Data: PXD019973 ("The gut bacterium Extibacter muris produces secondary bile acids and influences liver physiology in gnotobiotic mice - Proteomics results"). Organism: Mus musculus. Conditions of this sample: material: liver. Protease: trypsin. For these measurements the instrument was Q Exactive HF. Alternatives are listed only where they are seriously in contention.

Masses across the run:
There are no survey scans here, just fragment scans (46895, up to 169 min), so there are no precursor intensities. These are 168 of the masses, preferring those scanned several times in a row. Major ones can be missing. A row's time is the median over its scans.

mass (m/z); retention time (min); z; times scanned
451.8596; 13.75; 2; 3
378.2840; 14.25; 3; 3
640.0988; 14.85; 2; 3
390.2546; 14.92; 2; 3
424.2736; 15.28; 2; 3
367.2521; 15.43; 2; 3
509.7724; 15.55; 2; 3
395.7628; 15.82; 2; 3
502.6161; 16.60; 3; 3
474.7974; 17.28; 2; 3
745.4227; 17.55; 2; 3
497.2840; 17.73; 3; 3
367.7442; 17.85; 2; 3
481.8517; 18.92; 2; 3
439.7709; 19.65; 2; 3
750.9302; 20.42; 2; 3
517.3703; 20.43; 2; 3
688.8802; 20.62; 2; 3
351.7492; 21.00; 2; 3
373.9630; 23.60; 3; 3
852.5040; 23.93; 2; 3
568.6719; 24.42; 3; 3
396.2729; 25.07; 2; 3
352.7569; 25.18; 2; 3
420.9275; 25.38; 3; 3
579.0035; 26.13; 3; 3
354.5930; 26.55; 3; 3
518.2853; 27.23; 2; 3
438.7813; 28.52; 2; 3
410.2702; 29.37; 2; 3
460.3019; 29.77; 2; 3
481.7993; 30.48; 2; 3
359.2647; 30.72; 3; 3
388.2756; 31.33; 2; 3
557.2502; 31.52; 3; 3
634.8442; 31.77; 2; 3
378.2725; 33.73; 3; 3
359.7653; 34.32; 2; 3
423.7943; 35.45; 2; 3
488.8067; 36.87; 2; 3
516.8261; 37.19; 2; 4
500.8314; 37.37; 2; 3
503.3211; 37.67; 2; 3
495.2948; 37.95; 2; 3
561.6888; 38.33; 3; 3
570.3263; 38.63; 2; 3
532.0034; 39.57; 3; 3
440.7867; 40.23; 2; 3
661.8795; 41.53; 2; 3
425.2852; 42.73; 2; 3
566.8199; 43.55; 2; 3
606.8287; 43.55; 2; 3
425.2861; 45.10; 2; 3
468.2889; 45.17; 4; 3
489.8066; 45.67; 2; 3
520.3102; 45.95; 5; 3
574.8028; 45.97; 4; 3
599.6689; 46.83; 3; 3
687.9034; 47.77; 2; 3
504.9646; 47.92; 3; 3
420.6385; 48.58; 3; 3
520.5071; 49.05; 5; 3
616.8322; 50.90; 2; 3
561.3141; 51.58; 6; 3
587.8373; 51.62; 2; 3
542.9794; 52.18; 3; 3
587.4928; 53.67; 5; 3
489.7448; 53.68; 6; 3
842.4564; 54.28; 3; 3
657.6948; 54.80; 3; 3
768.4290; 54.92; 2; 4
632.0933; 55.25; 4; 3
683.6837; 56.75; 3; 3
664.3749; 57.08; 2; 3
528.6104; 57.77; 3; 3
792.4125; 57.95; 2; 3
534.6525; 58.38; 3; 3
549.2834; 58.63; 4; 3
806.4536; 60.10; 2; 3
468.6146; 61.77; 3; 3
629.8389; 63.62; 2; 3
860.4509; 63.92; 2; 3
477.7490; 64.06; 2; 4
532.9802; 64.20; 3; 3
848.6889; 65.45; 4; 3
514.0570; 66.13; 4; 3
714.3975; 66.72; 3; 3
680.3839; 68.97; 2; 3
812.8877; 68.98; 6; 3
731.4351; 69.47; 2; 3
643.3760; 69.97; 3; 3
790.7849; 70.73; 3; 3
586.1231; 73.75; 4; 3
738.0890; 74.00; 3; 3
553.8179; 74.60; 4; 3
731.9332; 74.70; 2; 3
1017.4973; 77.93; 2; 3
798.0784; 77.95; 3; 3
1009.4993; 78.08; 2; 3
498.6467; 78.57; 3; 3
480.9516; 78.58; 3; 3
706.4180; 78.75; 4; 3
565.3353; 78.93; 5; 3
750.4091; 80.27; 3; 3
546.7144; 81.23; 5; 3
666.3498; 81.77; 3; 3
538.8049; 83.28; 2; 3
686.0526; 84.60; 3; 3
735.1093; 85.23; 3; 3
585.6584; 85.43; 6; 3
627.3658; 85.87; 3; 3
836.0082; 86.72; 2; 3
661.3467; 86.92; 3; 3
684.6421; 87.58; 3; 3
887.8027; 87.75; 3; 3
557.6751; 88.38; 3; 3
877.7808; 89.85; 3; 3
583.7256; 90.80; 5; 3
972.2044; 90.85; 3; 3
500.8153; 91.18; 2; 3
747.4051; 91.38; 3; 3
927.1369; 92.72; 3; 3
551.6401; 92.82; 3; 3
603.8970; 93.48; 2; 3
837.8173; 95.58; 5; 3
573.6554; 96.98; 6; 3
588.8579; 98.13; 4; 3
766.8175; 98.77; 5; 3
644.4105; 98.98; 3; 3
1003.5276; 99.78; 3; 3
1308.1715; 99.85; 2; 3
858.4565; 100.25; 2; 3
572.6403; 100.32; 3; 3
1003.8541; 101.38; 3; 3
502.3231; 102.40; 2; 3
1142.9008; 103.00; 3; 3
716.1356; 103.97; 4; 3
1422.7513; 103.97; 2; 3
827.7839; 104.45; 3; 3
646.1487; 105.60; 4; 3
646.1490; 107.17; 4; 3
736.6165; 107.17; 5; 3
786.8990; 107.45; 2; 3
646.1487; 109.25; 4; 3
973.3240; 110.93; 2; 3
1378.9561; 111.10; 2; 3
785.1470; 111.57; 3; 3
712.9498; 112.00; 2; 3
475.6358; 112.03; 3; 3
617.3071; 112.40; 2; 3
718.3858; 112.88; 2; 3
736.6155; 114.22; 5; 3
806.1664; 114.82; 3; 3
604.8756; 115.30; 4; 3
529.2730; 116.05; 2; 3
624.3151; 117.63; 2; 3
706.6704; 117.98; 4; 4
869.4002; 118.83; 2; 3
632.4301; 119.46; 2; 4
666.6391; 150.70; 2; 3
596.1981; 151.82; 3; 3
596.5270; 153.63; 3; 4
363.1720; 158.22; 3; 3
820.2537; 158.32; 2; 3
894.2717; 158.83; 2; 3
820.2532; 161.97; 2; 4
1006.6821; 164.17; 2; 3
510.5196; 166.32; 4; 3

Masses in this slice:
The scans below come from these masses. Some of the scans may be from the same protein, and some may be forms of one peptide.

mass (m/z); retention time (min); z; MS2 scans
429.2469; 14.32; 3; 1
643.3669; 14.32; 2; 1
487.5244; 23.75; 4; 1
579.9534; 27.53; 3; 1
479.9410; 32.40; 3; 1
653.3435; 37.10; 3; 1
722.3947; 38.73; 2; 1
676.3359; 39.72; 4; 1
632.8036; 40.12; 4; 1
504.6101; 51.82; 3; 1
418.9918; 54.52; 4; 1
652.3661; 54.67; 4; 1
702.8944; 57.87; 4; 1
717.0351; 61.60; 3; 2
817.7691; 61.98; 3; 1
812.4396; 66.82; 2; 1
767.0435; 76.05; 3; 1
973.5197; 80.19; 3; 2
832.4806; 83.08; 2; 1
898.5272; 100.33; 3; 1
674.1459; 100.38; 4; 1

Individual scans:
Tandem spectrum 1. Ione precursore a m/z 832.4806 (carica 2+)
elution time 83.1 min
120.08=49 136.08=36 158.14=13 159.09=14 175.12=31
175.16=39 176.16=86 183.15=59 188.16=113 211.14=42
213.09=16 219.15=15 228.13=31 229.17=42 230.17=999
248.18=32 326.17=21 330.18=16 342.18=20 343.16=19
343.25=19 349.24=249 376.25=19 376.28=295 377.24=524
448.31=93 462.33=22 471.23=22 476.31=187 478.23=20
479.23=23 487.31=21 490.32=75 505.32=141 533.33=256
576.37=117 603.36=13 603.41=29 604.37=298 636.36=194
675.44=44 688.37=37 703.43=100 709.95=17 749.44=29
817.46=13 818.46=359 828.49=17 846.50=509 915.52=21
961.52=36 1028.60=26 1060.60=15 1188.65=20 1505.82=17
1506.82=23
Top candidate: [TMT6plex]-FVGAVDPIMEK[TMT6plex]
Certainty: 99%
From: Argininosuccinate lyase (Asl, Q91YI0)
Annotation:
120.08=49(F immonium) 136.08=36(?) 158.14=13(?) 159.09=14(?) 175.12=31(?)
175.16=39(?) 176.16=86(?) 183.15=59(internal-PI-CO) 188.16=113(?) 211.14=42(internal-PI)
213.09=16(internal-DP) 219.15=15(?) 228.13=31(internal-VGA) 229.17=42(?) 230.17=999(intact tag)
248.18=32(?) 326.17=21(internal-DPI) 330.18=16(?) 342.18=20(internal-PIM) 343.16=19(internal-GAVD)
343.25=19(?) 349.24=249(a(1)) 376.25=19(?) 376.28=295(y(1)) 377.24=524(b(1))
448.31=93(a(2)) 462.33=22(?) 471.23=22(internal-PIME) 476.31=187(b(2)) 478.23=20(?)
479.23=23(?) 487.31=21(y(2)-H2O) 490.32=75(?) 505.32=141(y(2)) 533.33=256(b(3))
576.37=117(a(4)) 603.36=13(?) 603.41=29(?) 604.37=298(b(4)) 636.36=194(y(3))
675.44=44(a(5)) 688.37=37(?) 703.43=100(b(5)) 709.95=17(?) 749.44=29(y(4))
817.46=13(?) 818.46=359(b(6)) 828.49=17(y(5)-H2O) 846.50=509(y(5)) 915.52=21(b(7))
961.52=36(y(6)) 1028.60=26(b(8)) 1060.60=15(y(7)) 1188.65=20(y(9)) 1505.82=17(?)
1506.82=23(?)

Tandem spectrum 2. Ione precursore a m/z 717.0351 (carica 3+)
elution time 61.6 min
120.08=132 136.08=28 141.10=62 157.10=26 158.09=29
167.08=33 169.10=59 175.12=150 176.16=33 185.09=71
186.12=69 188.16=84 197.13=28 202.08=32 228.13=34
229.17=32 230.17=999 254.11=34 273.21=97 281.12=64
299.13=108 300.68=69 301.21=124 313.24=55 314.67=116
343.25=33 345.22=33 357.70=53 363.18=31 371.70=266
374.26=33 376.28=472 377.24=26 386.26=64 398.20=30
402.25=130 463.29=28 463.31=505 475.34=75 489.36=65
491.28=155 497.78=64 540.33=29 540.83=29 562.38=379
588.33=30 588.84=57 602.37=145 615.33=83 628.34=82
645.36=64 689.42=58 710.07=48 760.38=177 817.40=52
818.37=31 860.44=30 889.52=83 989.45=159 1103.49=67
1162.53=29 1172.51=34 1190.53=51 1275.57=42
Top candidate: [TMT6plex]-ATWGDGGDNSPSNVVSK[TMT6plex]
Certainty: 99%
From: Synaptosomal-associated protein 23 (Snap23, O09044)
Annotation:
120.08=132(?) 136.08=28(?) 141.10=62(?) 157.10=26(?) 158.09=29(?)
167.08=33(?) 169.10=59(?) 175.12=150(?) 176.16=33(?) 185.09=71(?)
186.12=69(?) 188.16=84(?) 197.13=28(?) 202.08=32(?) 228.13=34(?)
229.17=32(?) 230.17=999(intact tag) 254.11=34(?) 273.21=97(a(1)) 281.12=64(internal-NSP-H2O)
299.13=108(internal-NSP) 300.68=69(?) 301.21=124(b(1)) 313.24=55(?) 314.67=116(?)
343.25=33(?) 345.22=33(?) 357.70=53(?) 363.18=31(?) 371.70=266(?)
374.26=33(a(2)) 376.28=472(y(1)) 377.24=26(?) 386.26=64(?) 398.20=30(internal-PSNV)
402.25=130(b(2)) 463.29=28(?) 463.31=505(y(2)) 475.34=75(?) 489.36=65(?)
491.28=155(?) 497.78=64(?) 540.33=29(?) 540.83=29(?) 562.38=379(y(3))
588.33=30(b(3)) 588.84=57(?) 602.37=145(?) 615.33=83(?) 628.34=82(?)
645.36=64(b(4)) 689.42=58(?) 710.07=48(?) 760.38=177(b(5)) 817.40=52(b(6))
818.37=31(?) 860.44=30(?) 889.52=83(?) 989.45=159(b(8)) 1103.49=67(b(9))
1162.53=29(a(10)) 1172.51=34(b(10)-H2O) 1190.53=51(b(10)) 1275.57=42(?)

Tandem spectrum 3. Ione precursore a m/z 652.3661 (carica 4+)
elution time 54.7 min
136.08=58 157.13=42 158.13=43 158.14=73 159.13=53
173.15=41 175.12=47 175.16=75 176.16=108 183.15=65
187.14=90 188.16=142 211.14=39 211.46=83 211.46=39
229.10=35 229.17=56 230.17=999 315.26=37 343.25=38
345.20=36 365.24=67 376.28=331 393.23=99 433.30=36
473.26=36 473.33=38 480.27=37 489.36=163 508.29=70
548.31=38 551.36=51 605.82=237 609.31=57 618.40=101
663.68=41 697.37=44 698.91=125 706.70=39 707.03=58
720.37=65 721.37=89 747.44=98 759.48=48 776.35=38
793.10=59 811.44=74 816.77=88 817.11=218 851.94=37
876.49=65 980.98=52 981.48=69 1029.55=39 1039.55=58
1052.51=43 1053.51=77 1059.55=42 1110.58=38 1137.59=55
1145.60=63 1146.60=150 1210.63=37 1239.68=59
Top candidate: [TMT6plex]-YSEK[TMT6plex]EDK[TMT6plex]YEEEIK[TMT6plex]
Certainty: 99%
From: Tropomyosin alpha-4 chain (Tpm4, Q6IRU2)
Annotation:
136.08=58(Y immonium) 157.13=42(?) 158.13=43(?) 158.14=73(?) 159.13=53(?)
173.15=41(?) 175.12=47(?) 175.16=75(?) 176.16=108(?) 183.15=65(?)
187.14=90(?) 188.16=142(?) 211.14=39(?) 211.46=83(?) 211.46=39(?)
229.10=35(?) 229.17=56(?) 230.17=999(intact tag) 315.26=37(?) 343.25=38(?)
345.20=36(?) 365.24=67(a(1)) 376.28=331(y(1)) 393.23=99(b(1)) 433.30=36(?)
473.26=36(?) 473.33=38(?) 480.27=37(b(2)) 489.36=163(y(2)) 508.29=70(?)
548.31=38(b(5)(2+)) 551.36=51(?) 605.82=237(b(6)(2+)) 609.31=57(b(3)) 618.40=101(y(3))
663.68=41(b(10)(3+)) 697.37=44(?) 698.91=125(y(7)(2+)) 706.70=39(b(11)(3+)) 707.03=58(b(11)(3+)+i)
720.37=65(?) 721.37=89(?) 747.44=98(y(4)) 759.48=48(?) 776.35=38(?)
793.10=59(?) 811.44=74(?) 816.77=88(?) 817.11=218(?) 851.94=37(?)
876.49=65(y(5)) 980.98=52(?) 981.48=69(?) 1029.55=39(?) 1039.55=58(y(6))
1052.51=43(?) 1053.51=77(?) 1059.55=42(b(11)(2+)) 1110.58=38(?) 1137.59=55(?)
1145.60=63(?) 1146.60=150(?) 1210.63=37(b(6)) 1239.68=59(?)

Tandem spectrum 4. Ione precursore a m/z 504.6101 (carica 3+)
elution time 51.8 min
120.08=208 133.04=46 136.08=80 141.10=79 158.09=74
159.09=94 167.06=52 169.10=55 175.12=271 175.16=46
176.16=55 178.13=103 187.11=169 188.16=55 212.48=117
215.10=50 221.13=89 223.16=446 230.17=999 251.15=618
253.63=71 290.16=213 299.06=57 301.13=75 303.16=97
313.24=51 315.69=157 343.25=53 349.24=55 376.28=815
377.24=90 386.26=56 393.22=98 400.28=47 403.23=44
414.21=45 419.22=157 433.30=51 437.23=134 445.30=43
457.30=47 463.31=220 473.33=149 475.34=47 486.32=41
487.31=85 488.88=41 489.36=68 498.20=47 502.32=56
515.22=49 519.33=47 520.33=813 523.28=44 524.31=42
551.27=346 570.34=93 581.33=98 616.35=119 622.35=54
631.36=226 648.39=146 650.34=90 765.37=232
Top candidate: HLWNVDVQGSK[TMT6plex]
Certainty: 99%
From: Argininosuccinate lyase (Asl, Q91YI0)
Annotation:
120.08=208(?) 133.04=46(?) 136.08=80(?) 141.10=79(?) 158.09=74(?)
159.09=94(W immonium) 167.06=52(?) 169.10=55(?) 175.12=271(?) 175.16=46(?)
176.16=55(?) 178.13=103(?) 187.11=169(internal-VD-CO) 188.16=55(?) 212.48=117(?)
215.10=50(internal-VD) 221.13=89(?) 223.16=446(a(2)) 230.17=999(intact tag) 251.15=618(b(2))
253.63=71(?) 290.16=213(?) 299.06=57(?) 301.13=75(internal-WN) 303.16=97(?)
313.24=51(?) 315.69=157(y(4)-H2O(2+)) 343.25=53(?) 349.24=55(?) 376.28=815(y(1))
377.24=90(?) 386.26=56(?) 393.22=98(?) 400.28=47(?) 403.23=44(?)
414.21=45(internal-LWN) 419.22=157(b(3)-H2O) 433.30=51(?) 437.23=134(b(3)) 445.30=43(y(2)-H2O)
457.30=47(?) 463.31=220(y(2)) 473.33=149(?) 475.34=47(?) 486.32=41(?)
487.31=85(?) 488.88=41(?) 489.36=68(?) 498.20=47(?) 502.32=56(y(3)-H2O)
515.22=49(internal-WNVD) 519.33=47(?) 520.33=813(y(3)) 523.28=44(a(4)) 524.31=42(?)
551.27=346(b(4)) 570.34=93(?) 581.33=98(?) 616.35=119(?) 622.35=54(a(5))
631.36=226(y(4)-NH3) 648.39=146(y(4)) 650.34=90(b(5)) 765.37=232(b(6))

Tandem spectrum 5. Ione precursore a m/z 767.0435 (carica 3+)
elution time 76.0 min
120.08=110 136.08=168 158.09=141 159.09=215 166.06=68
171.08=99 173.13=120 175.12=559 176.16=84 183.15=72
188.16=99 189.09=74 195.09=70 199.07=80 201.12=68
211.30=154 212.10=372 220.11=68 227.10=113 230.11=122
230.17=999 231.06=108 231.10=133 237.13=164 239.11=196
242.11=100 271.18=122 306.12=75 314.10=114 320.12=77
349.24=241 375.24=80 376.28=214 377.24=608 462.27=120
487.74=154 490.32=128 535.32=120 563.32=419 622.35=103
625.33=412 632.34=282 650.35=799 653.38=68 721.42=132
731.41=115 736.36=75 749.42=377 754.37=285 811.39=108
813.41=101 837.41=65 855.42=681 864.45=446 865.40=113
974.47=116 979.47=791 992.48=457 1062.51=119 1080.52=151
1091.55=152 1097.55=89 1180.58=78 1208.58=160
Top candidate: [TMT6plex]-FWSVDDTQVHTEYSSLR
Certainty: 99%
From: 4-hydroxyphenylpyruvate dioxygenase (Hpd, P49429)
Annotation:
120.08=110(F immonium) 136.08=168(Y immonium) 158.09=141(y(1)-NH3) 159.09=215(W immonium) 166.06=68(?)
171.08=99(?) 173.13=120(internal-SL-CO) 175.12=559(y(1)) 176.16=84(?) 183.15=72(?)
188.16=99(?) 189.09=74(?) 195.09=70(?) 199.07=80(?) 201.12=68(internal-SL)
211.30=154(?) 212.10=372(internal-TQ-H2O) 220.11=68(?) 227.10=113(?) 230.11=122(internal-TQ)
230.17=999(intact tag) 231.06=108(internal-DD) 231.10=133(internal-TE) 237.13=164(internal-VH) 239.11=196(internal-HT)
242.11=100(?) 271.18=122(y(2)-NH3) 306.12=75(?) 314.10=114(?) 320.12=77(?)
349.24=241(a(1)) 375.24=80(y(3)) 376.28=214(?) 377.24=608(b(1)) 462.27=120(y(4))
487.74=154(y(8)-H2O(2+)) 490.32=128(?) 535.32=120(a(2)) 563.32=419(b(2)) 622.35=103(a(3))
625.33=412(y(5)) 632.34=282(b(3)-H2O) 650.35=799(b(3)) 653.38=68(?) 721.42=132(a(4))
731.41=115(b(4)-H2O) 736.36=75(y(6)-H2O) 749.42=377(b(4)) 754.37=285(y(6)) 811.39=108(?)
813.41=101(?) 837.41=65(y(7)-H2O) 855.42=681(y(7)) 864.45=446(b(5)) 865.40=113(?)
974.47=116(y(8)-H2O) 979.47=791(b(6)) 992.48=457(y(8)) 1062.51=119(b(7)-H2O) 1080.52=151(b(7))
1091.55=152(y(9)) 1097.55=89(?) 1180.58=78(a(8)) 1208.58=160(b(8))

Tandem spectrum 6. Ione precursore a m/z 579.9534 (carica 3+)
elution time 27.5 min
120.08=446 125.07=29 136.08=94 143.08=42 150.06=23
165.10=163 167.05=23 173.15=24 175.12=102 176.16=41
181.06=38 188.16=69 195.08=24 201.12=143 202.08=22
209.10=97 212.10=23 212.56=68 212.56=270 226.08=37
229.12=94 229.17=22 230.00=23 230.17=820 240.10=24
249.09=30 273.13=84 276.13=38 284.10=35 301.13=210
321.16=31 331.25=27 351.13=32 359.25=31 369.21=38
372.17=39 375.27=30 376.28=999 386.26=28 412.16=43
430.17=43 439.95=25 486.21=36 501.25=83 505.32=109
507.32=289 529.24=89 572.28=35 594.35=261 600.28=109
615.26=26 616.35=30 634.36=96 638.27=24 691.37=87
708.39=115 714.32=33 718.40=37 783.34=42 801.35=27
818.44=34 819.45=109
Top candidate: VEYHAGGSTQNSMK[TMT6plex]
Certainty: 99%
From: Adenosine kinase (Adk, P55264)
Annotation:
120.08=446(?) 125.07=29(?) 136.08=94(Y immonium) 143.08=42(?) 150.06=23(?)
165.10=163(?) 167.05=23(?) 173.15=24(?) 175.12=102(?) 176.16=41(?)
181.06=38(?) 188.16=69(?) 195.08=24(?) 201.12=143(a(2)) 202.08=22(internal-GGS)
209.10=97(?) 212.10=23(?) 212.56=68(?) 212.56=270(?) 226.08=37(?)
229.12=94(b(2)) 229.17=22(?) 230.00=23(?) 230.17=820(intact tag) 240.10=24(?)
249.09=30(?) 273.13=84(?) 276.13=38(?) 284.10=35(?) 301.13=210(?)
321.16=31(?) 331.25=27(?) 351.13=32(?) 359.25=31(y(1)-NH3) 369.21=38(?)
372.17=39(internal-YHA) 375.27=30(?) 376.28=999(y(1)) 386.26=28(?) 412.16=43(internal-EYH-H2O)
430.17=43(internal-EYH) 439.95=25(?) 486.21=36(?) 501.25=83(a(4)) 505.32=109(?)
507.32=289(y(2)) 529.24=89(b(4)) 572.28=35(a(5)) 594.35=261(y(3)) 600.28=109(b(5))
615.26=26(?) 616.35=30(?) 634.36=96(?) 638.27=24(?) 691.37=87(y(4)-NH3)
708.39=115(y(4)) 714.32=33(b(7)) 718.40=37(?) 783.34=42(b(8)-H2O) 801.35=27(b(8))
818.44=34(y(5)-H2O) 819.45=109(?)

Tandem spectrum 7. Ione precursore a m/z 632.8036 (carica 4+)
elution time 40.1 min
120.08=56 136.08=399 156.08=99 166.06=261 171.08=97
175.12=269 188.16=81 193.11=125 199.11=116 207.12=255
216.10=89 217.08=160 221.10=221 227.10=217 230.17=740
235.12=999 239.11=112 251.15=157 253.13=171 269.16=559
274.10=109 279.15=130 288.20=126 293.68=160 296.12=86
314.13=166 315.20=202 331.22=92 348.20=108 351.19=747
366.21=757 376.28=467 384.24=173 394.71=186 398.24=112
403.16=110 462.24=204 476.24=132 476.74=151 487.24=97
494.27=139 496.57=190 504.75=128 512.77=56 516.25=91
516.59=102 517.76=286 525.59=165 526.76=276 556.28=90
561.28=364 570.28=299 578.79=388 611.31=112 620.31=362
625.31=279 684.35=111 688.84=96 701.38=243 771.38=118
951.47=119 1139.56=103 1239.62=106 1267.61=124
Top candidate: [TMT6plex]-RAEDSYTSQHTSPESEGAPHL
Certainty: 99%
From: Epidermal growth factor receptor kinase substrate 8-like protein 2 (Eps8l2, Q99K30)
Annotation:
120.08=56(?) 136.08=399(Y immonium) 156.08=99(?) 166.06=261(?) 171.08=97(?)
175.12=269(?) 188.16=81(?) 193.11=125(?) 199.11=116(?) 207.12=255(?)
216.10=89(?) 217.08=160(?) 221.10=221(?) 227.10=217(?) 230.17=740(intact tag)
235.12=999(?) 239.11=112(?) 251.15=157(y(2)-H2O) 253.13=171(?) 269.16=559(y(2))
274.10=109(internal-SEG) 279.15=130(?) 288.20=126(?) 293.68=160(b(3)(2+)) 296.12=86(internal-SPE-H2O)
314.13=166(internal-SPE) 315.20=202(?) 331.22=92(?) 348.20=108(y(3)-H2O) 351.19=747(b(4)(2+))
366.21=757(y(3)) 376.28=467(?) 384.24=173(?) 394.71=186(b(5)(2+)) 398.24=112(?)
403.16=110(?) 462.24=204(?) 476.24=132(b(6)(2+)) 476.74=151(b(6)(2+)+i) 487.24=97(?)
494.27=139(y(5)) 496.57=190(?) 504.75=128(?) 512.77=56(?) 516.25=91(?)
516.59=102(?) 517.76=286(b(7)-H2O(2+)) 525.59=165(?) 526.76=276(b(7)(2+)) 556.28=90(?)
561.28=364(b(8)-H2O(2+)) 570.28=299(b(8)(2+)) 578.79=388(?) 611.31=112(?) 620.31=362(?)
625.31=279(b(9)-H2O(2+)) 684.35=111(b(4)-NH3) 688.84=96(?) 701.38=243(b(4)) 771.38=118(b(5)-NH3)
951.47=119(b(6)) 1139.56=103(b(8)) 1239.62=106(a(9)) 1267.61=124(b(9))

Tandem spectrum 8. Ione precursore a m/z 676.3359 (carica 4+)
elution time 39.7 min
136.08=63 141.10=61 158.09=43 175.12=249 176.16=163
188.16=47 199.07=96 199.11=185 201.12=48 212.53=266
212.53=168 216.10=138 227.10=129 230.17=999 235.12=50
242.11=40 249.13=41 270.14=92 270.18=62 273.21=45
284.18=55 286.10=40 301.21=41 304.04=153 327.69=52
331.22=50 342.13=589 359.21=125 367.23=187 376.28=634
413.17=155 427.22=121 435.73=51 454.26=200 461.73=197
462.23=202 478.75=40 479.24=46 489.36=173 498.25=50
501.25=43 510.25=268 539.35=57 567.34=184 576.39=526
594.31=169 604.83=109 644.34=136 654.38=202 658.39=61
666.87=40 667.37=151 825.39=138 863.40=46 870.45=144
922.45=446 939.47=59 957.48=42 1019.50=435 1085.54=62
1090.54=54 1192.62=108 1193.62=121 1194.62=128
Top candidate: [TMT6plex]-HSLSSESQAPEDIAPPGSSPHANR as its M+2 isotope
Certainty: 99%
From: Epidermal growth factor receptor kinase substrate 8-like protein 2 (Eps8l2, Q99K30)
Annotation:
136.08=63(?) 141.10=61(?) 158.09=43(y(1)-NH3) 175.12=249(y(1)) 176.16=163(?)
188.16=47(?) 199.07=96(?) 199.11=185(?) 201.12=48(?) 212.53=266(?)
212.53=168(?) 216.10=138(?) 227.10=129(?) 230.17=999(intact tag) 235.12=50(?)
242.11=40(internal-PGS) 249.13=41(y(4)(2+)) 270.14=92(?) 270.18=62(?) 273.21=45(?)
284.18=55(b(3)(2+)) 286.10=40(?) 301.21=41(?) 304.04=153(?) 327.69=52(b(4)(2+))
331.22=50(?) 342.13=589(internal-PED) 359.21=125(?) 367.23=187(b(1)) 376.28=634(?)
413.17=155(internal-APED) 427.22=121(?) 435.73=51(b(6)(2+)) 454.26=200(b(2)) 461.73=197(y(9)(2+))
462.23=202(y(9)(2+)+i) 478.75=40(?) 479.24=46(b(7)(2+)) 489.36=173(?) 498.25=50(?)
501.25=43(y(10)-H2O(2+)) 510.25=268(y(10)(2+)) 539.35=57(a(3)) 567.34=184(b(3)) 576.39=526(?)
594.31=169(y(5)) 604.83=109(?) 644.34=136(?) 654.38=202(b(4)) 658.39=61(?)
666.87=40(?) 667.37=151(?) 825.39=138(y(8)) 863.40=46(?) 870.45=144(b(6))
922.45=446(y(9)) 939.47=59(b(7)-H2O) 957.48=42(b(7)) 1019.50=435(y(10)) 1085.54=62(b(8))
1090.54=54(y(11)) 1192.62=108(?) 1193.62=121(?) 1194.62=128(?)

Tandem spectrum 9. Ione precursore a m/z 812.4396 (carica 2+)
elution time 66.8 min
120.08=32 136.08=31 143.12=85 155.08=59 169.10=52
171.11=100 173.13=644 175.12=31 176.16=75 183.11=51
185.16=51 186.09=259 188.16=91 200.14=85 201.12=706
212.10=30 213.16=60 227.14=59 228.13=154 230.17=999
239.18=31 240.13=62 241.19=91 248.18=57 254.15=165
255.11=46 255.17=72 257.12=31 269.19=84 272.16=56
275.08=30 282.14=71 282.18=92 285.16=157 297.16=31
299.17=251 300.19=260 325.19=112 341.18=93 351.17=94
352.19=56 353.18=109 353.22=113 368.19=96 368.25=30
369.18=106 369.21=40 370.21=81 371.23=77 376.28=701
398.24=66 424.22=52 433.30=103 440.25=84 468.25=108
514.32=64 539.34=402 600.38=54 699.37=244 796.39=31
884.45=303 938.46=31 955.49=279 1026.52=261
Top candidate: SLVANLAAANC[Carbamidomethyl]YK[TMT6plex]
Certainty: 99%
From: Adenosine kinase (Adk, P55264)
Annotation:
120.08=32(?) 136.08=31(Y immonium) 143.12=85(internal-VA-CO) 155.08=59(?) 169.10=52(?)
171.11=100(internal-VA) 173.13=644(a(2)) 175.12=31(?) 176.16=75(?) 183.11=51(b(2)-H2O)
185.16=51(internal-LV-CO) 186.09=259(internal-AN) 188.16=91(?) 200.14=85(internal-NL-CO) 201.12=706(b(2))
212.10=30(?) 213.16=60(internal-LV) 227.14=59(?) 228.13=154(internal-NL) 230.17=999(intact tag)
239.18=31(?) 240.13=62(?) 241.19=91(?) 248.18=57(?) 254.15=165(?)
255.11=46(?) 255.17=72(?) 257.12=31(internal-AAN) 269.19=84(?) 272.16=56(?)
275.08=30(internal-NC[Carbamidomethyl]) 282.14=71(?) 282.18=92(b(3)-H2O) 285.16=157(internal-VAN) 297.16=31(?)
299.17=251(internal-ANL) 300.19=260(b(3)) 325.19=112(?) 341.18=93(?) 351.17=94(?)
352.19=56(?) 353.18=109(?) 353.22=113(b(4)-H2O) 368.19=96(?) 368.25=30(?)
369.18=106(?) 369.21=40(?) 370.21=81(internal-ANLA) 371.23=77(b(4)) 376.28=701(y(1))
398.24=66(internal-LVAN) 424.22=52(?) 433.30=103(?) 440.25=84(?) 468.25=108(b(5)-NH3)
514.32=64(?) 539.34=402(y(2)) 600.38=54(?) 699.37=244(y(3)) 796.39=31(y(4)-NH3)
884.45=303(y(5)) 938.46=31(y(6)-NH3) 955.49=279(y(6)) 1026.52=261(y(7))

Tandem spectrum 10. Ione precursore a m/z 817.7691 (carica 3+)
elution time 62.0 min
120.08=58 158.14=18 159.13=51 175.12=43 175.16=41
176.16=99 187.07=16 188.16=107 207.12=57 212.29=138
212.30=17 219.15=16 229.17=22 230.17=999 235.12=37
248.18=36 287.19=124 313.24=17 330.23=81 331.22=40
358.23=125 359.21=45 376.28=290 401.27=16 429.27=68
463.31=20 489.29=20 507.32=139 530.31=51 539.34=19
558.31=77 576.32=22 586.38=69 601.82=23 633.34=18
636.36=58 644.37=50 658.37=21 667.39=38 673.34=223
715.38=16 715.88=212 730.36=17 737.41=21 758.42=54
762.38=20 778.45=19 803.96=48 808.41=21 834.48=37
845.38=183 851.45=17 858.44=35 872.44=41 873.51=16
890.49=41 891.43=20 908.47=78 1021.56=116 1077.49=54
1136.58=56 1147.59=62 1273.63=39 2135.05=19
Top candidate: [TMT6plex]-GAAEDGDK[TMT6plex]LDIGNTEMK[TMT6plex]
Certainty: 99%
From: B-cell receptor-associated protein 31 (Bcap31, Q61335)
Annotation:
120.08=58(?) 158.14=18(?) 159.13=51(?) 175.12=43(?) 175.16=41(?)
176.16=99(?) 187.07=16(?) 188.16=107(?) 207.12=57(?) 212.29=138(?)
212.30=17(?) 219.15=16(?) 229.17=22(?) 230.17=999(intact tag) 235.12=37(?)
248.18=36(?) 287.19=124(b(1)) 313.24=17(?) 330.23=81(a(2)) 331.22=40(?)
358.23=125(b(2)) 359.21=45(?) 376.28=290(y(1)) 401.27=16(a(3)) 429.27=68(b(3))
463.31=20(?) 489.29=20(?) 507.32=139(y(2)) 530.31=51(a(4)) 539.34=19(?)
558.31=77(b(4)) 576.32=22(?) 586.38=69(internal-DK[TMT6plex]L) 601.82=23(b(8)(2+)) 633.34=18(?)
636.36=58(y(3)) 644.37=50(?) 658.37=21(b(9)(2+)) 667.39=38(?) 673.34=223(b(5))
715.38=16(?) 715.88=212(b(10)(2+)) 730.36=17(b(6)) 737.41=21(y(4)) 758.42=54(?)
762.38=20(?) 778.45=19(?) 803.96=48(y(10)(2+)) 808.41=21(?) 834.48=37(?)
845.38=183(b(7)) 851.45=17(y(5)) 858.44=35(?) 872.44=41(?) 873.51=16(?)
890.49=41(?) 891.43=20(?) 908.47=78(y(6)) 1021.56=116(y(7)) 1077.49=54(?)
1136.58=56(y(8)) 1147.59=62(?) 1273.63=39(?) 2135.05=19(?)

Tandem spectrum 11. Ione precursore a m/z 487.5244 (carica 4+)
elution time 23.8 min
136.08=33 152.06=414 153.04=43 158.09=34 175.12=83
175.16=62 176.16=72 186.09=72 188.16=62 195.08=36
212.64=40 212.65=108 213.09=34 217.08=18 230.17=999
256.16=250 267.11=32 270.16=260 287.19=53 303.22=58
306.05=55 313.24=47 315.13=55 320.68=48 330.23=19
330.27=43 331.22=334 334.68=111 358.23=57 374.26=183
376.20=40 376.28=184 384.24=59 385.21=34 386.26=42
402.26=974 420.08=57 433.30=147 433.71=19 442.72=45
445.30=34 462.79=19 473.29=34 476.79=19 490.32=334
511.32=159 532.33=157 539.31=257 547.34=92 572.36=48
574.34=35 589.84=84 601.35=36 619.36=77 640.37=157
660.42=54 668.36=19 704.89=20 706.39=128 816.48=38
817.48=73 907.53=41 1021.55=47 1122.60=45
Top candidate: [TMT6plex]-TAHETDK[TMT6plex]SEGGK[TMT6plex]
Certainty: 99%
From: Chromobox protein homolog 1 (Cbx1, P83917)
Annotation:
136.08=33(?) 152.06=414(?) 153.04=43(?) 158.09=34(?) 175.12=83(?)
175.16=62(?) 176.16=72(?) 186.09=72(?) 188.16=62(?) 195.08=36(?)
212.64=40(?) 212.65=108(?) 213.09=34(?) 217.08=18(internal-TD) 230.17=999(intact tag)
256.16=250(?) 267.11=32(internal-HE) 270.16=260(b(3)(2+)) 287.19=53(?) 303.22=58(a(1))
306.05=55(?) 313.24=47(?) 315.13=55(?) 320.68=48(?) 330.23=19(?)
330.27=43(?) 331.22=334(b(1)) 334.68=111(b(4)(2+)) 358.23=57(?) 374.26=183(a(2))
376.20=40(b(5)-H2O(2+)) 376.28=184(y(1)) 384.24=59(b(2)-H2O) 385.21=34(b(5)(2+)) 386.26=42(?)
402.26=974(b(2)) 420.08=57(?) 433.30=147(y(2)) 433.71=19(b(6)-H2O(2+)) 442.72=45(b(6)(2+))
445.30=34(internal-K[TMT6plex]S) 462.79=19(?) 473.29=34(y(3)-NH3) 476.79=19(?) 490.32=334(y(3))
511.32=159(a(3)) 532.33=157(y(6)(2+)) 539.31=257(b(3)) 547.34=92(?) 572.36=48(?)
574.34=35(internal-TDK[TMT6plex]) 589.84=84(y(7)(2+)) 601.35=36(y(4)-H2O) 619.36=77(y(4)) 640.37=157(y(8)(2+))
660.42=54(?) 668.36=19(b(4)) 704.89=20(y(9)(2+)) 706.39=128(y(5)) 816.48=38(?)
817.48=73(?) 907.53=41(?) 1021.55=47(?) 1122.60=45(?)

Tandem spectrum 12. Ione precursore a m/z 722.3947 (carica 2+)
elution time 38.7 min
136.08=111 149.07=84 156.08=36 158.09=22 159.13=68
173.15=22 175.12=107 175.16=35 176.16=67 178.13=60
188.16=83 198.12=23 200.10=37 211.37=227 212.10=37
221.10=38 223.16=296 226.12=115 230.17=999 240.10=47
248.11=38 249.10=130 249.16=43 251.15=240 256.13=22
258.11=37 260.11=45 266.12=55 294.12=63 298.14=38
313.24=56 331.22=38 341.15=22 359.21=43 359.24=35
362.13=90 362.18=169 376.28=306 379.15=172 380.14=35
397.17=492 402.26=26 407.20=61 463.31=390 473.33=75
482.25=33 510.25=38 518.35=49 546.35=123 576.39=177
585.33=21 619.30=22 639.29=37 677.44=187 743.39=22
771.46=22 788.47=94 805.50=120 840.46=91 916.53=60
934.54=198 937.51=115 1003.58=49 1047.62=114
Top candidate: MQHLEQTLSK[TMT6plex]
Certainty: 99%
From: Alpha-1-antitrypsin 1-1 (Serpina1a, P07758) (or a close relative)
Annotation:
136.08=111(?) 149.07=84(?) 156.08=36(?) 158.09=22(?) 159.13=68(?)
173.15=22(?) 175.12=107(?) 175.16=35(?) 176.16=67(?) 178.13=60(?)
188.16=83(?) 198.12=23(?) 200.10=37(?) 211.37=227(?) 212.10=37(?)
221.10=38(?) 223.16=296(?) 226.12=115(?) 230.17=999(intact tag) 240.10=47(?)
248.11=38(?) 249.10=130(?) 249.16=43(?) 251.15=240(?) 256.13=22(?)
258.11=37(?) 260.11=45(b(2)) 266.12=55(?) 294.12=63(?) 298.14=38(?)
313.24=56(?) 331.22=38(?) 341.15=22(?) 359.21=43(?) 359.24=35(?)
362.13=90(?) 362.18=169(?) 376.28=306(y(1)) 379.15=172(b(3)-H2O) 380.14=35(b(3)-NH3)
397.17=492(b(3)) 402.26=26(?) 407.20=61(?) 463.31=390(y(2)) 473.33=75(?)
482.25=33(a(4)) 510.25=38(b(4)) 518.35=49(?) 546.35=123(?) 576.39=177(y(3))
585.33=21(?) 619.30=22(?) 639.29=37(b(5)) 677.44=187(y(4)) 743.39=22(?)
771.46=22(?) 788.47=94(y(5)-NH3) 805.50=120(y(5)) 840.46=91(?) 916.53=60(y(6)-H2O)
934.54=198(y(6)) 937.51=115(?) 1003.58=49(?) 1047.62=114(y(7))

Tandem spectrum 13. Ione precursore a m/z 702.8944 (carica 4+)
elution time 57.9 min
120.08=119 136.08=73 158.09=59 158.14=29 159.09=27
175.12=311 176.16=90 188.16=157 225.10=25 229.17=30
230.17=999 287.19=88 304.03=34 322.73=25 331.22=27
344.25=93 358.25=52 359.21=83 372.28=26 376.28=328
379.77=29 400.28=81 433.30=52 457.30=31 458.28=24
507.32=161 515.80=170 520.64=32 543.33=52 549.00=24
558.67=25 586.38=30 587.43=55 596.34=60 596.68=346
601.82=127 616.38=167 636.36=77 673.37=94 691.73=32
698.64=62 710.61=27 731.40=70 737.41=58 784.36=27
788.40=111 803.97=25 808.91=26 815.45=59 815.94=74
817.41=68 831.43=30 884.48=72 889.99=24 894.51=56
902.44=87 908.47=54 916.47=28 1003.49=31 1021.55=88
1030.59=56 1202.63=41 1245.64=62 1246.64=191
Against scan 10, the neutral mass is about 357.26 Da heavier. Shared peaks include scan 10's y(1), y(2), y(3), y(4), y(6), y(7) and y(10)(2+). Moved by the same mass, divided by the ion's charge: that scan's b(5) to 1030.59 (b(6) here), b(7) to 1202.63 (b(8) here), b(10)(2+) to 894.51 (b(11)(2+) here).
Top candidate: [TMT6plex]-K[TMT6plex]GAAEDGDK[TMT6plex]LDIGNTEMK[TMT6plex]
Certainty: 99%
From: B-cell receptor-associated protein 31 (Bcap31, Q61335)
Annotation:
120.08=119(?) 136.08=73(?) 158.09=59(?) 158.14=29(?) 159.09=27(?)
175.12=311(?) 176.16=90(?) 188.16=157(?) 225.10=25(?) 229.17=30(?)
230.17=999(intact tag) 287.19=88(?) 304.03=34(?) 322.73=25(b(2)(2+)) 331.22=27(?)
344.25=93(?) 358.25=52(b(3)(2+)) 359.21=83(?) 372.28=26(?) 376.28=328(y(1))
379.77=29(?) 400.28=81(?) 433.30=52(?) 457.30=31(?) 458.28=24(b(5)(2+))
507.32=161(y(2)) 515.80=170(b(6)(2+)) 520.64=32(b(9)(3+)) 543.33=52(?) 549.00=24(?)
558.67=25(?) 586.38=30(internal-DK[TMT6plex]L) 587.43=55(b(1)) 596.34=60(?) 596.68=346(b(11)(3+))
601.82=127(b(8)(2+)) 616.38=167(?) 636.36=77(y(3)) 673.37=94(?) 691.73=32(?)
698.64=62(parent-NH3(4+)) 710.61=27(?) 731.40=70(?) 737.41=58(y(4)) 784.36=27(?)
788.40=111(?) 803.97=25(y(10)(2+)) 808.91=26(?) 815.45=59(?) 815.94=74(?)
817.41=68(?) 831.43=30(?) 884.48=72(?) 889.99=24(y(12)(2+)) 894.51=56(b(11)(2+))
902.44=87(?) 908.47=54(y(6)) 916.47=28(?) 1003.49=31(?) 1021.55=88(y(7))
1030.59=56(b(6)) 1202.63=41(b(8)) 1245.64=62(?) 1246.64=191(?)

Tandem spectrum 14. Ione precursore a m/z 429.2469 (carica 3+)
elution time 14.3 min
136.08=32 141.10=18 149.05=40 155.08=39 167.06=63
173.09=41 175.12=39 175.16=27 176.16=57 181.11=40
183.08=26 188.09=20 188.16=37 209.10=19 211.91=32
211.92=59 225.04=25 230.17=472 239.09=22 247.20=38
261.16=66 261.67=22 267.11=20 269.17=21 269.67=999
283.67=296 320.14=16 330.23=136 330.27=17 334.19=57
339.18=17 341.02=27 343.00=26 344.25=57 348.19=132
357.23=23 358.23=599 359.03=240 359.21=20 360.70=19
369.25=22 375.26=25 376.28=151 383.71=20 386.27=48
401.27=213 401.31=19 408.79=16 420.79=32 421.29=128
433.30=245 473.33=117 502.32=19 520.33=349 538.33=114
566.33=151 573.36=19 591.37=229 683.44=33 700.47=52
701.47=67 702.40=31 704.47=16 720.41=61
Top candidate: [TMT6plex]-QAHEASGK[TMT6plex]
Certainty: 99%
From: Argininosuccinate lyase (Asl, Q91YI0)
Annotation:
136.08=32(?) 141.10=18(?) 149.05=40(?) 155.08=39(?) 167.06=63(?)
173.09=41(?) 175.12=39(?) 175.16=27(?) 176.16=57(?) 181.11=40(internal-AH-CO)
183.08=26(?) 188.09=20(?) 188.16=37(?) 209.10=19(internal-AH) 211.91=32(?)
211.92=59(?) 225.04=25(?) 230.17=472(intact tag) 239.09=22(?) 247.20=38(?)
261.16=66(?) 261.67=22(?) 267.11=20(internal-HE) 269.17=21(?) 269.67=999(?)
283.67=296(b(3)(2+)) 320.14=16(?) 330.23=136(a(1)) 330.27=17(?) 334.19=57(?)
339.18=17(b(4)-H2O(2+)) 341.02=27(?) 343.00=26(?) 344.25=57(?) 348.19=132(b(4)(2+))
357.23=23(?) 358.23=599(b(1)) 359.03=240(?) 359.21=20(?) 360.70=19(?)
369.25=22(?) 375.26=25(?) 376.28=151(y(1)) 383.71=20(b(5)(2+)) 386.27=48(?)
401.27=213(a(2)) 401.31=19(?) 408.79=16(?) 420.79=32(?) 421.29=128(?)
433.30=245(y(2)) 473.33=117(?) 502.32=19(y(3)-H2O) 520.33=349(y(3)) 538.33=114(a(3))
566.33=151(b(3)) 573.36=19(y(4)-H2O) 591.37=229(y(4)) 683.44=33(?) 700.47=52(?)
701.47=67(?) 702.40=31(y(5)-H2O) 704.47=16(?) 720.41=61(y(5))

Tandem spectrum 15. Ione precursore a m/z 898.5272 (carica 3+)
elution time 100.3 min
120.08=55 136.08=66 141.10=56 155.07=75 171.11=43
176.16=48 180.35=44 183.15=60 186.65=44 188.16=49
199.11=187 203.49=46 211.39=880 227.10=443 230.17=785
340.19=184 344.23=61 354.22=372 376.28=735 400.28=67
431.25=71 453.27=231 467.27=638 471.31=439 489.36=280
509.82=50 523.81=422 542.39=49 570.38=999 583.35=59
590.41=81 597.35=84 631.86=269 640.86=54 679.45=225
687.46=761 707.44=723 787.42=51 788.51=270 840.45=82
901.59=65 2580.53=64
Top candidate: [TMT6plex]-GIAVHPELFSIDNGLLTPTLK[TMT6plex]
Certainty: 99%
From: Long-chain-fatty-acid--CoA ligase 1 (Acsl1, P41216)
Annotation:
120.08=55(F immonium) 136.08=66(?) 141.10=56(?) 155.07=75(?) 171.11=43(internal-AV)
176.16=48(?) 180.35=44(?) 183.15=60(?) 186.65=44(?) 188.16=49(?)
199.11=187(internal-TP) 203.49=46(?) 211.39=880(?) 227.10=443(internal-PE) 230.17=785(intact tag)
340.19=184(internal-PEL) 344.23=61(y(4)(2+)) 354.22=372(b(5)(2+)) 376.28=735(y(1)) 400.28=67(b(2))
431.25=71(?) 453.27=231(?) 467.27=638(b(7)(2+)) 471.31=439(b(3)) 489.36=280(y(2))
509.82=50(?) 523.81=422(b(8)(2+)) 542.39=49(a(4)) 570.38=999(b(4)) 583.35=59(?)
590.41=81(y(3)) 597.35=84(b(9)(2+)) 631.86=269(b(10)-H2O(2+)) 640.86=54(b(10)(2+)) 679.45=225(a(5))
687.46=761(y(4)) 707.44=723(b(5)) 787.42=51(?) 788.51=270(y(5)) 840.45=82(b(14)(2+))
901.59=65(y(6)) 2580.53=64(?)

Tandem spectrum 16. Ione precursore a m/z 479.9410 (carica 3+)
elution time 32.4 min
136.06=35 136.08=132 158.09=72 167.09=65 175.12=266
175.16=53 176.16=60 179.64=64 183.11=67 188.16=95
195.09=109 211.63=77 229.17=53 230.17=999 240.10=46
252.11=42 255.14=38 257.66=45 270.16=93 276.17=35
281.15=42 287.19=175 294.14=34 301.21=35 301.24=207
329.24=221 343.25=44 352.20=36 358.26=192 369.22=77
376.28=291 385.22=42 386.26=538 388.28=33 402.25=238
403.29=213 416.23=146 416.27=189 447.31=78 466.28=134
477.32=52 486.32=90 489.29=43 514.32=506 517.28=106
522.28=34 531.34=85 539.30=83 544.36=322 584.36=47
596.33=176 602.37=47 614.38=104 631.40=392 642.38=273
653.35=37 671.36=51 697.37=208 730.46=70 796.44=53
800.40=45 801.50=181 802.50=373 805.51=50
Top candidate: [TMT6plex]-GVQQVTGHGGLR
Certainty: 99%
From: NADH dehydrogenase [ubiquinone] 1 alpha subcomplex subunit 12 (Ndufa12, Q7TMF3)
Annotation:
136.06=35(?) 136.08=132(?) 158.09=72(y(1)-NH3) 167.09=65(?) 175.12=266(y(1))
175.16=53(?) 176.16=60(?) 179.64=64(?) 183.11=67(?) 188.16=95(?)
195.09=109(?) 211.63=77(?) 229.17=53(?) 230.17=999(intact tag) 240.10=46(?)
252.11=42(internal-GHG) 255.14=38(?) 257.66=45(?) 270.16=93(y(5)(2+)) 276.17=35(?)
281.15=42(?) 287.19=175(b(1)) 294.14=34(?) 301.21=35(?) 301.24=207(?)
329.24=221(?) 343.25=44(?) 352.20=36(?) 358.26=192(a(2)) 369.22=77(?)
376.28=291(?) 385.22=42(y(4)-NH3) 386.26=538(b(2)) 388.28=33(?) 402.25=238(y(4))
403.29=213(?) 416.23=146(?) 416.27=189(?) 447.31=78(?) 466.28=134(?)
477.32=52(?) 486.32=90(a(3)) 489.29=43(?) 514.32=506(b(3)) 517.28=106(?)
522.28=34(y(5)-NH3) 531.34=85(?) 539.30=83(y(5)) 544.36=322(?) 584.36=47(?)
596.33=176(y(6)) 602.37=47(?) 614.38=104(a(4)) 631.40=392(?) 642.38=273(b(4))
653.35=37(?) 671.36=51(?) 697.37=208(y(7)) 730.46=70(?) 796.44=53(y(8))
800.40=45(?) 801.50=181(?) 802.50=373(?) 805.51=50(?)

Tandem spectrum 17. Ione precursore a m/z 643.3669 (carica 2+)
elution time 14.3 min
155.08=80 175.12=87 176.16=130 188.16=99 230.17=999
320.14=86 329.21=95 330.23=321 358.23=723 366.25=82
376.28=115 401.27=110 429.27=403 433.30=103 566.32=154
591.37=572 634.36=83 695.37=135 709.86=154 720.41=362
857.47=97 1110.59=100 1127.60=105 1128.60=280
The same neutral mass as scan 14, at another charge and at about the same time. Recurring here: scan 14's b(1), b(3), y(1), y(2), y(4) and y(5).
Top candidate: [TMT6plex]-QAHEASGK[TMT6plex]
Certainty: 99%
From: Argininosuccinate lyase (Asl, Q91YI0)
Annotation:
155.08=80(?) 175.12=87(?) 176.16=130(?) 188.16=99(?) 230.17=999(intact tag)
320.14=86(?) 329.21=95(?) 330.23=321(a(1)) 358.23=723(b(1)) 366.25=82(?)
376.28=115(y(1)) 401.27=110(a(2)) 429.27=403(b(2)) 433.30=103(y(2)) 566.32=154(b(3))
591.37=572(y(4)) 634.36=83(parent-H2O(2+)) 695.37=135(b(4)) 709.86=154(?) 720.41=362(y(5))
857.47=97(y(6)) 1110.59=100(?) 1127.60=105(?) 1128.60=280(?)

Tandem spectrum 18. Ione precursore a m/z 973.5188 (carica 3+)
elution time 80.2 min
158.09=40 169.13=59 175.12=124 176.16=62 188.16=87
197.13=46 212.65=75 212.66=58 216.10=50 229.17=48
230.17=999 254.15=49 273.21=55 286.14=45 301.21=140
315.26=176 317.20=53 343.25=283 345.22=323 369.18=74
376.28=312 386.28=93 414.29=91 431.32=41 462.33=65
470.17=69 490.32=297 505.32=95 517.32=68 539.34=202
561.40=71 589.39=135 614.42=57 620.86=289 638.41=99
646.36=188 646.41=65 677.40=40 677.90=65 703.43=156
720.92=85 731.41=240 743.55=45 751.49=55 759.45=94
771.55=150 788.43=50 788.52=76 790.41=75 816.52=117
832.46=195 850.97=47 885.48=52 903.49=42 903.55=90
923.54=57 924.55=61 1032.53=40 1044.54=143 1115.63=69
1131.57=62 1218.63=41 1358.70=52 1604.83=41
Top candidate: [TMT6plex]-ALK[TMT6plex]PPC[Carbamidomethyl]DLSMQ[Deamidated]SVEIAGTTDGIR
Certainty: 75%
Other candidates: [TMT6plex]-ALK[TMT6plex]PPC[Carbamidomethyl]DLSMQSVEIAGTTDGIR as its M+1 isotope 20%
From: Long-chain-fatty-acid--CoA ligase 1 (Acsl1, P41216)
Annotation for the first candidate:
158.09=40(y(1)-NH3) 169.13=59(?) 175.12=124(y(1)) 176.16=62(?) 188.16=87(?)
197.13=46(?) 212.65=75(?) 212.66=58(?) 216.10=50(?) 229.17=48(?)
230.17=999(intact tag) 254.15=49(?) 273.21=55(a(1)) 286.14=45(internal-DGI) 301.21=140(b(1))
315.26=176(?) 317.20=53(?) 343.25=283(?) 345.22=323(y(3)) 369.18=74(?)
376.28=312(?) 386.28=93(b(3)(2+)) 414.29=91(b(2)) 431.32=41(?) 462.33=65(?)
470.17=69(internal-PPC[Carbamidomethyl]D) 490.32=297(?) 505.32=95(?) 517.32=68(?) 539.34=202(?)
561.40=71(?) 589.39=135(?) 614.42=57(?) 620.86=289(b(7)(2+)) 638.41=99(?)
646.36=188(?) 646.41=65(?) 677.40=40(b(8)(2+)) 677.90=65(b(8)(2+)+i) 703.43=156(?)
720.92=85(b(9)(2+)) 731.41=240(?) 743.55=45(a(3)) 751.49=55(?) 759.45=94(?)
771.55=150(b(3)) 788.43=50(?) 788.52=76(?) 790.41=75(y(8)) 816.52=117(?)
832.46=195(?) 850.97=47(?) 885.48=52(y(9)-H2O) 903.49=42(y(9)) 903.55=90(?)
923.54=57(?) 924.55=61(?) 1032.53=40(y(10)) 1044.54=143(?) 1115.63=69(?)
1131.57=62(?) 1218.63=41(y(12)) 1358.70=52(?) 1604.83=41(?)

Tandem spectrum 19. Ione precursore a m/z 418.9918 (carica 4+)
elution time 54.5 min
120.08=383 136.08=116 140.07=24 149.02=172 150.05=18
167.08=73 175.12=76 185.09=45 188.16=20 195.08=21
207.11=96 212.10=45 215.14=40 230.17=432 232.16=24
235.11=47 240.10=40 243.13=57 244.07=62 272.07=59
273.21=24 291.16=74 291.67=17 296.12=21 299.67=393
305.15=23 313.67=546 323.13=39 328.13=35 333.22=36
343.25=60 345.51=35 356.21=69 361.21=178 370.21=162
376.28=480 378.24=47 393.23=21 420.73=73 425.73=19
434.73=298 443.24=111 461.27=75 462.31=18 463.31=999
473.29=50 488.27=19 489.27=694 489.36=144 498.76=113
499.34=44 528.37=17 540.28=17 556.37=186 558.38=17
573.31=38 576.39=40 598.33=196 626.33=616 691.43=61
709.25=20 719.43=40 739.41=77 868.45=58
Relative to scan 12, the neutral mass is about 229.16 Da heavier. The peaks in common include scan 12's y(1), y(2) and y(3). Shifted by that mass: scan 12's b(2) to 489.27, b(3) to 626.33, b(4) to 739.41, b(5) to 868.45.
Top candidate: [TMT6plex]-MQHLEQTLSK[TMT6plex]
Certainty: 99%
From: Alpha-1-antitrypsin 1-1 (Serpina1a, P07758) (or a close relative)
Annotation:
120.08=383(?) 136.08=116(?) 140.07=24(?) 149.02=172(?) 150.05=18(?)
167.08=73(?) 175.12=76(?) 185.09=45(?) 188.16=20(?) 195.08=21(?)
207.11=96(?) 212.10=45(?) 215.14=40(internal-TL) 230.17=432(intact tag) 232.16=24(y(2)(2+))
235.11=47(?) 240.10=40(?) 243.13=57(internal-LE) 244.07=62(?) 272.07=59(?)
273.21=24(?) 291.16=74(?) 291.67=17(?) 296.12=21(?) 299.67=393(?)
305.15=23(b(3)-NH3(2+)) 313.67=546(b(3)(2+)) 323.13=39(?) 328.13=35(?) 333.22=36(a(1))
343.25=60(?) 345.51=35(?) 356.21=69(?) 361.21=178(b(1)) 370.21=162(b(4)(2+))
376.28=480(y(1)) 378.24=47(?) 393.23=21(?) 420.73=73(?) 425.73=19(b(5)-H2O(2+))
434.73=298(b(5)(2+)) 443.24=111(?) 461.27=75(a(2)) 462.31=18(?) 463.31=999(y(2))
473.29=50(?) 488.27=19(?) 489.27=694(b(2)) 489.36=144(?) 498.76=113(b(6)(2+))
499.34=44(?) 528.37=17(?) 540.28=17(b(7)-H2O(2+)) 556.37=186(?) 558.38=17(y(3)-H2O)
573.31=38(?) 576.39=40(y(3)) 598.33=196(a(3)) 626.33=616(b(3)) 691.43=61(?)
709.25=20(?) 719.43=40(?) 739.41=77(b(4)) 868.45=58(b(5))

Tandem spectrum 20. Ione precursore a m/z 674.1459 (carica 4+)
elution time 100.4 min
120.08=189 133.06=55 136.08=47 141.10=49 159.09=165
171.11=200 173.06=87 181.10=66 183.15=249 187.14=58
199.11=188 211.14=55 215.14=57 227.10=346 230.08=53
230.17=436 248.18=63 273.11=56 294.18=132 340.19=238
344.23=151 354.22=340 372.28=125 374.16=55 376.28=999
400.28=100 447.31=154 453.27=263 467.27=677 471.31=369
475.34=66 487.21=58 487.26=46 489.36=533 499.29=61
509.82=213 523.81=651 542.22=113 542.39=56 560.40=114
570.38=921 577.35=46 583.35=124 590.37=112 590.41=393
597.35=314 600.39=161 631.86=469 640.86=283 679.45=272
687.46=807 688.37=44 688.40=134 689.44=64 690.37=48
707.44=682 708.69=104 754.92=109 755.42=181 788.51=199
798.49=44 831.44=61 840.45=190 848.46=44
The same neutral mass as scan 15, at another charge and at about the same time. Shared peaks include scan 15's b(10)(2+), b(14)(2+), y(1), y(2), y(3), y(4), y(4)(2+) and y(5).
Top candidate: [TMT6plex]-GIAVHPELFSIDNGLLTPTLK[TMT6plex]
Certainty: 99%
From: Long-chain-fatty-acid--CoA ligase 1 (Acsl1, P41216)
Annotation:
120.08=189(F immonium) 133.06=55(?) 136.08=47(?) 141.10=49(?) 159.09=165(?)
171.11=200(internal-AV) 173.06=87(?) 181.10=66(internal-TP-H2O) 183.15=249(?) 187.14=58(internal-LT-CO)
199.11=188(internal-TP) 211.14=55(?) 215.14=57(internal-LT) 227.10=346(internal-PE) 230.08=53(internal-DN)
230.17=436(intact tag) 248.18=63(?) 273.11=56(?) 294.18=132(?) 340.19=238(internal-PEL)
344.23=151(y(4)(2+)) 354.22=340(b(5)(2+)) 372.28=125(a(2)) 374.16=55(?) 376.28=999(y(1))
400.28=100(b(2)) 447.31=154(?) 453.27=263(?) 467.27=677(b(7)(2+)) 471.31=369(b(3))
475.34=66(?) 487.21=58(?) 487.26=46(internal-PELF) 489.36=533(y(2)) 499.29=61(?)
509.82=213(?) 523.81=651(b(8)(2+)) 542.22=113(?) 542.39=56(a(4)) 560.40=114(?)
570.38=921(b(4)) 577.35=46(?) 583.35=124(?) 590.37=112(?) 590.41=393(y(3))
597.35=314(b(9)(2+)) 600.39=161(?) 631.86=469(b(10)-H2O(2+)) 640.86=283(b(10)(2+)) 679.45=272(a(5))
687.46=807(y(4)) 688.37=44(?) 688.40=134(b(11)-H2O(2+)) 689.44=64(?) 690.37=48(?)
707.44=682(b(5)) 708.69=104(?) 754.92=109(b(12)(2+)) 755.42=181(b(12)(2+)+i) 788.51=199(y(5))
798.49=44(?) 831.44=61(b(14)-H2O(2+)) 840.45=190(b(14)(2+)) 848.46=44(?)

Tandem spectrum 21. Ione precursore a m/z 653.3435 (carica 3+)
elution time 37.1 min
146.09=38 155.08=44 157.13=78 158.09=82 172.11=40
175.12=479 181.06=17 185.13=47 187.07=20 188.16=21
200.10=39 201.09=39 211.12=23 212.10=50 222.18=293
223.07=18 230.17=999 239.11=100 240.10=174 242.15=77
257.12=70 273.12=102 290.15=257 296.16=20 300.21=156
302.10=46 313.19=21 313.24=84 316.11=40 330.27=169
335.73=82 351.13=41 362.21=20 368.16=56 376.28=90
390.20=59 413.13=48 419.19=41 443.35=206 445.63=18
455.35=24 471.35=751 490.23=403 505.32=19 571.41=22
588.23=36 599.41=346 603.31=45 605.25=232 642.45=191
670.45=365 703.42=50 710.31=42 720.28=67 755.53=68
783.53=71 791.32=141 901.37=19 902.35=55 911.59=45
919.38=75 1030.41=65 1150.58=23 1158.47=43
Top candidate: K[TMT6plex]IQALQQQADDAEDR
Certainty: 65%
Other candidates: [TMT6plex]-KIQALQQQADDAEDR 30%
From: Tropomyosin alpha-4 chain (Tpm4, Q6IRU2)
Annotation for the first candidate:
146.09=38(?) 155.08=44(?) 157.13=78(internal-AL-CO) 158.09=82(y(1)-NH3) 172.11=40(internal-QA-CO)
175.12=479(y(1)) 181.06=17(?) 185.13=47(internal-AL) 187.07=20(internal-AD) 188.16=21(?)
200.10=39(internal-QA) 201.09=39(internal-AE) 211.12=23(?) 212.10=50(?) 222.18=293(?)
223.07=18(?) 230.17=999(intact tag) 239.11=100(?) 240.10=174(?) 242.15=77(internal-IQ)
257.12=70(internal-QQ) 273.12=102(y(2)-NH3) 290.15=257(y(2)) 296.16=20(?) 300.21=156(b(3)(2+))
302.10=46(internal-ADD) 313.19=21(internal-IQA) 313.24=84(?) 316.11=40(internal-DAE) 330.27=169(a(1))
335.73=82(b(4)(2+)) 351.13=41(?) 362.21=20(?) 368.16=56(?) 376.28=90(?)
390.20=59(?) 413.13=48(?) 419.19=41(y(3)) 443.35=206(a(2)) 445.63=18(?)
455.35=24(?) 471.35=751(b(2)) 490.23=403(y(4)) 505.32=19(?) 571.41=22(a(3))
588.23=36(y(5)-NH3) 599.41=346(b(3)) 603.31=45(?) 605.25=232(y(5)) 642.45=191(a(4))
670.45=365(b(4)) 703.42=50(?) 710.31=42(?) 720.28=67(y(6)) 755.53=68(a(5))
783.53=71(b(5)) 791.32=141(y(7)) 901.37=19(y(8)-H2O) 902.35=55(y(8)-NH3) 911.59=45(b(6))
919.38=75(y(8)) 1030.41=65(y(9)-NH3) 1150.58=23(?) 1158.47=43(y(10)-NH3)

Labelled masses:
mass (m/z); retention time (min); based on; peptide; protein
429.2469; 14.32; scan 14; [TMT6plex]-QAHEASGK[TMT6plex]; Asl
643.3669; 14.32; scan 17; [TMT6plex]-QAHEASGK[TMT6plex]; Asl
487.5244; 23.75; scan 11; [TMT6plex]-TAHETDK[TMT6plex]SEGGK[TMT6plex]; Cbx1
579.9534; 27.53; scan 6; VEYHAGGSTQNSMK[TMT6plex]; Adk
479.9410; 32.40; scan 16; [TMT6plex]-GVQQVTGHGGLR; Ndufa12
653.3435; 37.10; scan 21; K[TMT6plex]IQALQQQADDAEDR (site uncertain); Tpm4
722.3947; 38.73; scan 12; MQHLEQTLSK[TMT6plex]; Serpina1a (or a close relative)
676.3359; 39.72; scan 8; [TMT6plex]-HSLSSESQAPEDIAPPGSSPHANR as its M+2 isotope; Eps8l2
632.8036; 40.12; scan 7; [TMT6plex]-RAEDSYTSQHTSPESEGAPHL; Eps8l2
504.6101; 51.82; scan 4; HLWNVDVQGSK[TMT6plex]; Asl
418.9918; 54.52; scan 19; [TMT6plex]-MQHLEQTLSK[TMT6plex]; Serpina1a (or a close relative)
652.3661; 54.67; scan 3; [TMT6plex]-YSEK[TMT6plex]EDK[TMT6plex]YEEEIK[TMT6plex]; Tpm4
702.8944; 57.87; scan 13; [TMT6plex]-K[TMT6plex]GAAEDGDK[TMT6plex]LDIGNTEMK[TMT6plex]; Bcap31
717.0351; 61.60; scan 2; [TMT6plex]-ATWGDGGDNSPSNVVSK[TMT6plex]; Snap23
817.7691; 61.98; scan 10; [TMT6plex]-GAAEDGDK[TMT6plex]LDIGNTEMK[TMT6plex]; Bcap31
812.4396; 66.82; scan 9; SLVANLAAANC[Carbamidomethyl]YK[TMT6plex]; Adk
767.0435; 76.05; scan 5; [TMT6plex]-FWSVDDTQVHTEYSSLR; Hpd
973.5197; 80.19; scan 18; [TMT6plex]-ALK[TMT6plex]PPC[Carbamidomethyl]DLSMQ[Deamidated]SVEIAGTTDGIR (uncertain); Acsl1
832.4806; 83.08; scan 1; [TMT6plex]-FVGAVDPIMEK[TMT6plex]; Asl
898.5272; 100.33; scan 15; [TMT6plex]-GIAVHPELFSIDNGLLTPTLK[TMT6plex]; Acsl1
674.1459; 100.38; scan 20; [TMT6plex]-GIAVHPELFSIDNGLLTPTLK[TMT6plex]; Acsl1

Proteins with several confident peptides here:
- Scans 1, 4, 14 and 17: 3 peptides of Argininosuccinate lyase (Asl, Q91YI0). These scans cover residues 13-23, 33-43 and 386-393 of its 464 residues.
- Scans 3 and 21: 2 peptides of Tropomyosin alpha-4 chain (Tpm4, Q6IRU2). These scans cover residues 13-27 and 178-190 of its 248 residues.
- Scans 6 and 9: 2 peptides of Adenosine kinase (Adk, P55264). These scans cover residues 74-87 and 149-161 of its 361 residues.
- Scans 7 and 8: 2 peptides of Epidermal growth factor receptor kinase substrate 8-like protein 2 (Eps8l2, Q99K30). These scans cover residues 465-488 and 709-729 of its 729 residues.
- Scans 10 and 13: 2 peptides of B-cell receptor-associated protein 31 (Bcap31, Q61335). These scans cover residues 159-176 of its 245 residues.
- Scans 15, 18 and 20: 2 peptides of Long-chain-fatty-acid--CoA ligase 1 (Acsl1, P41216). These scans cover residues 50-72 and 656-676 of its 699 residues.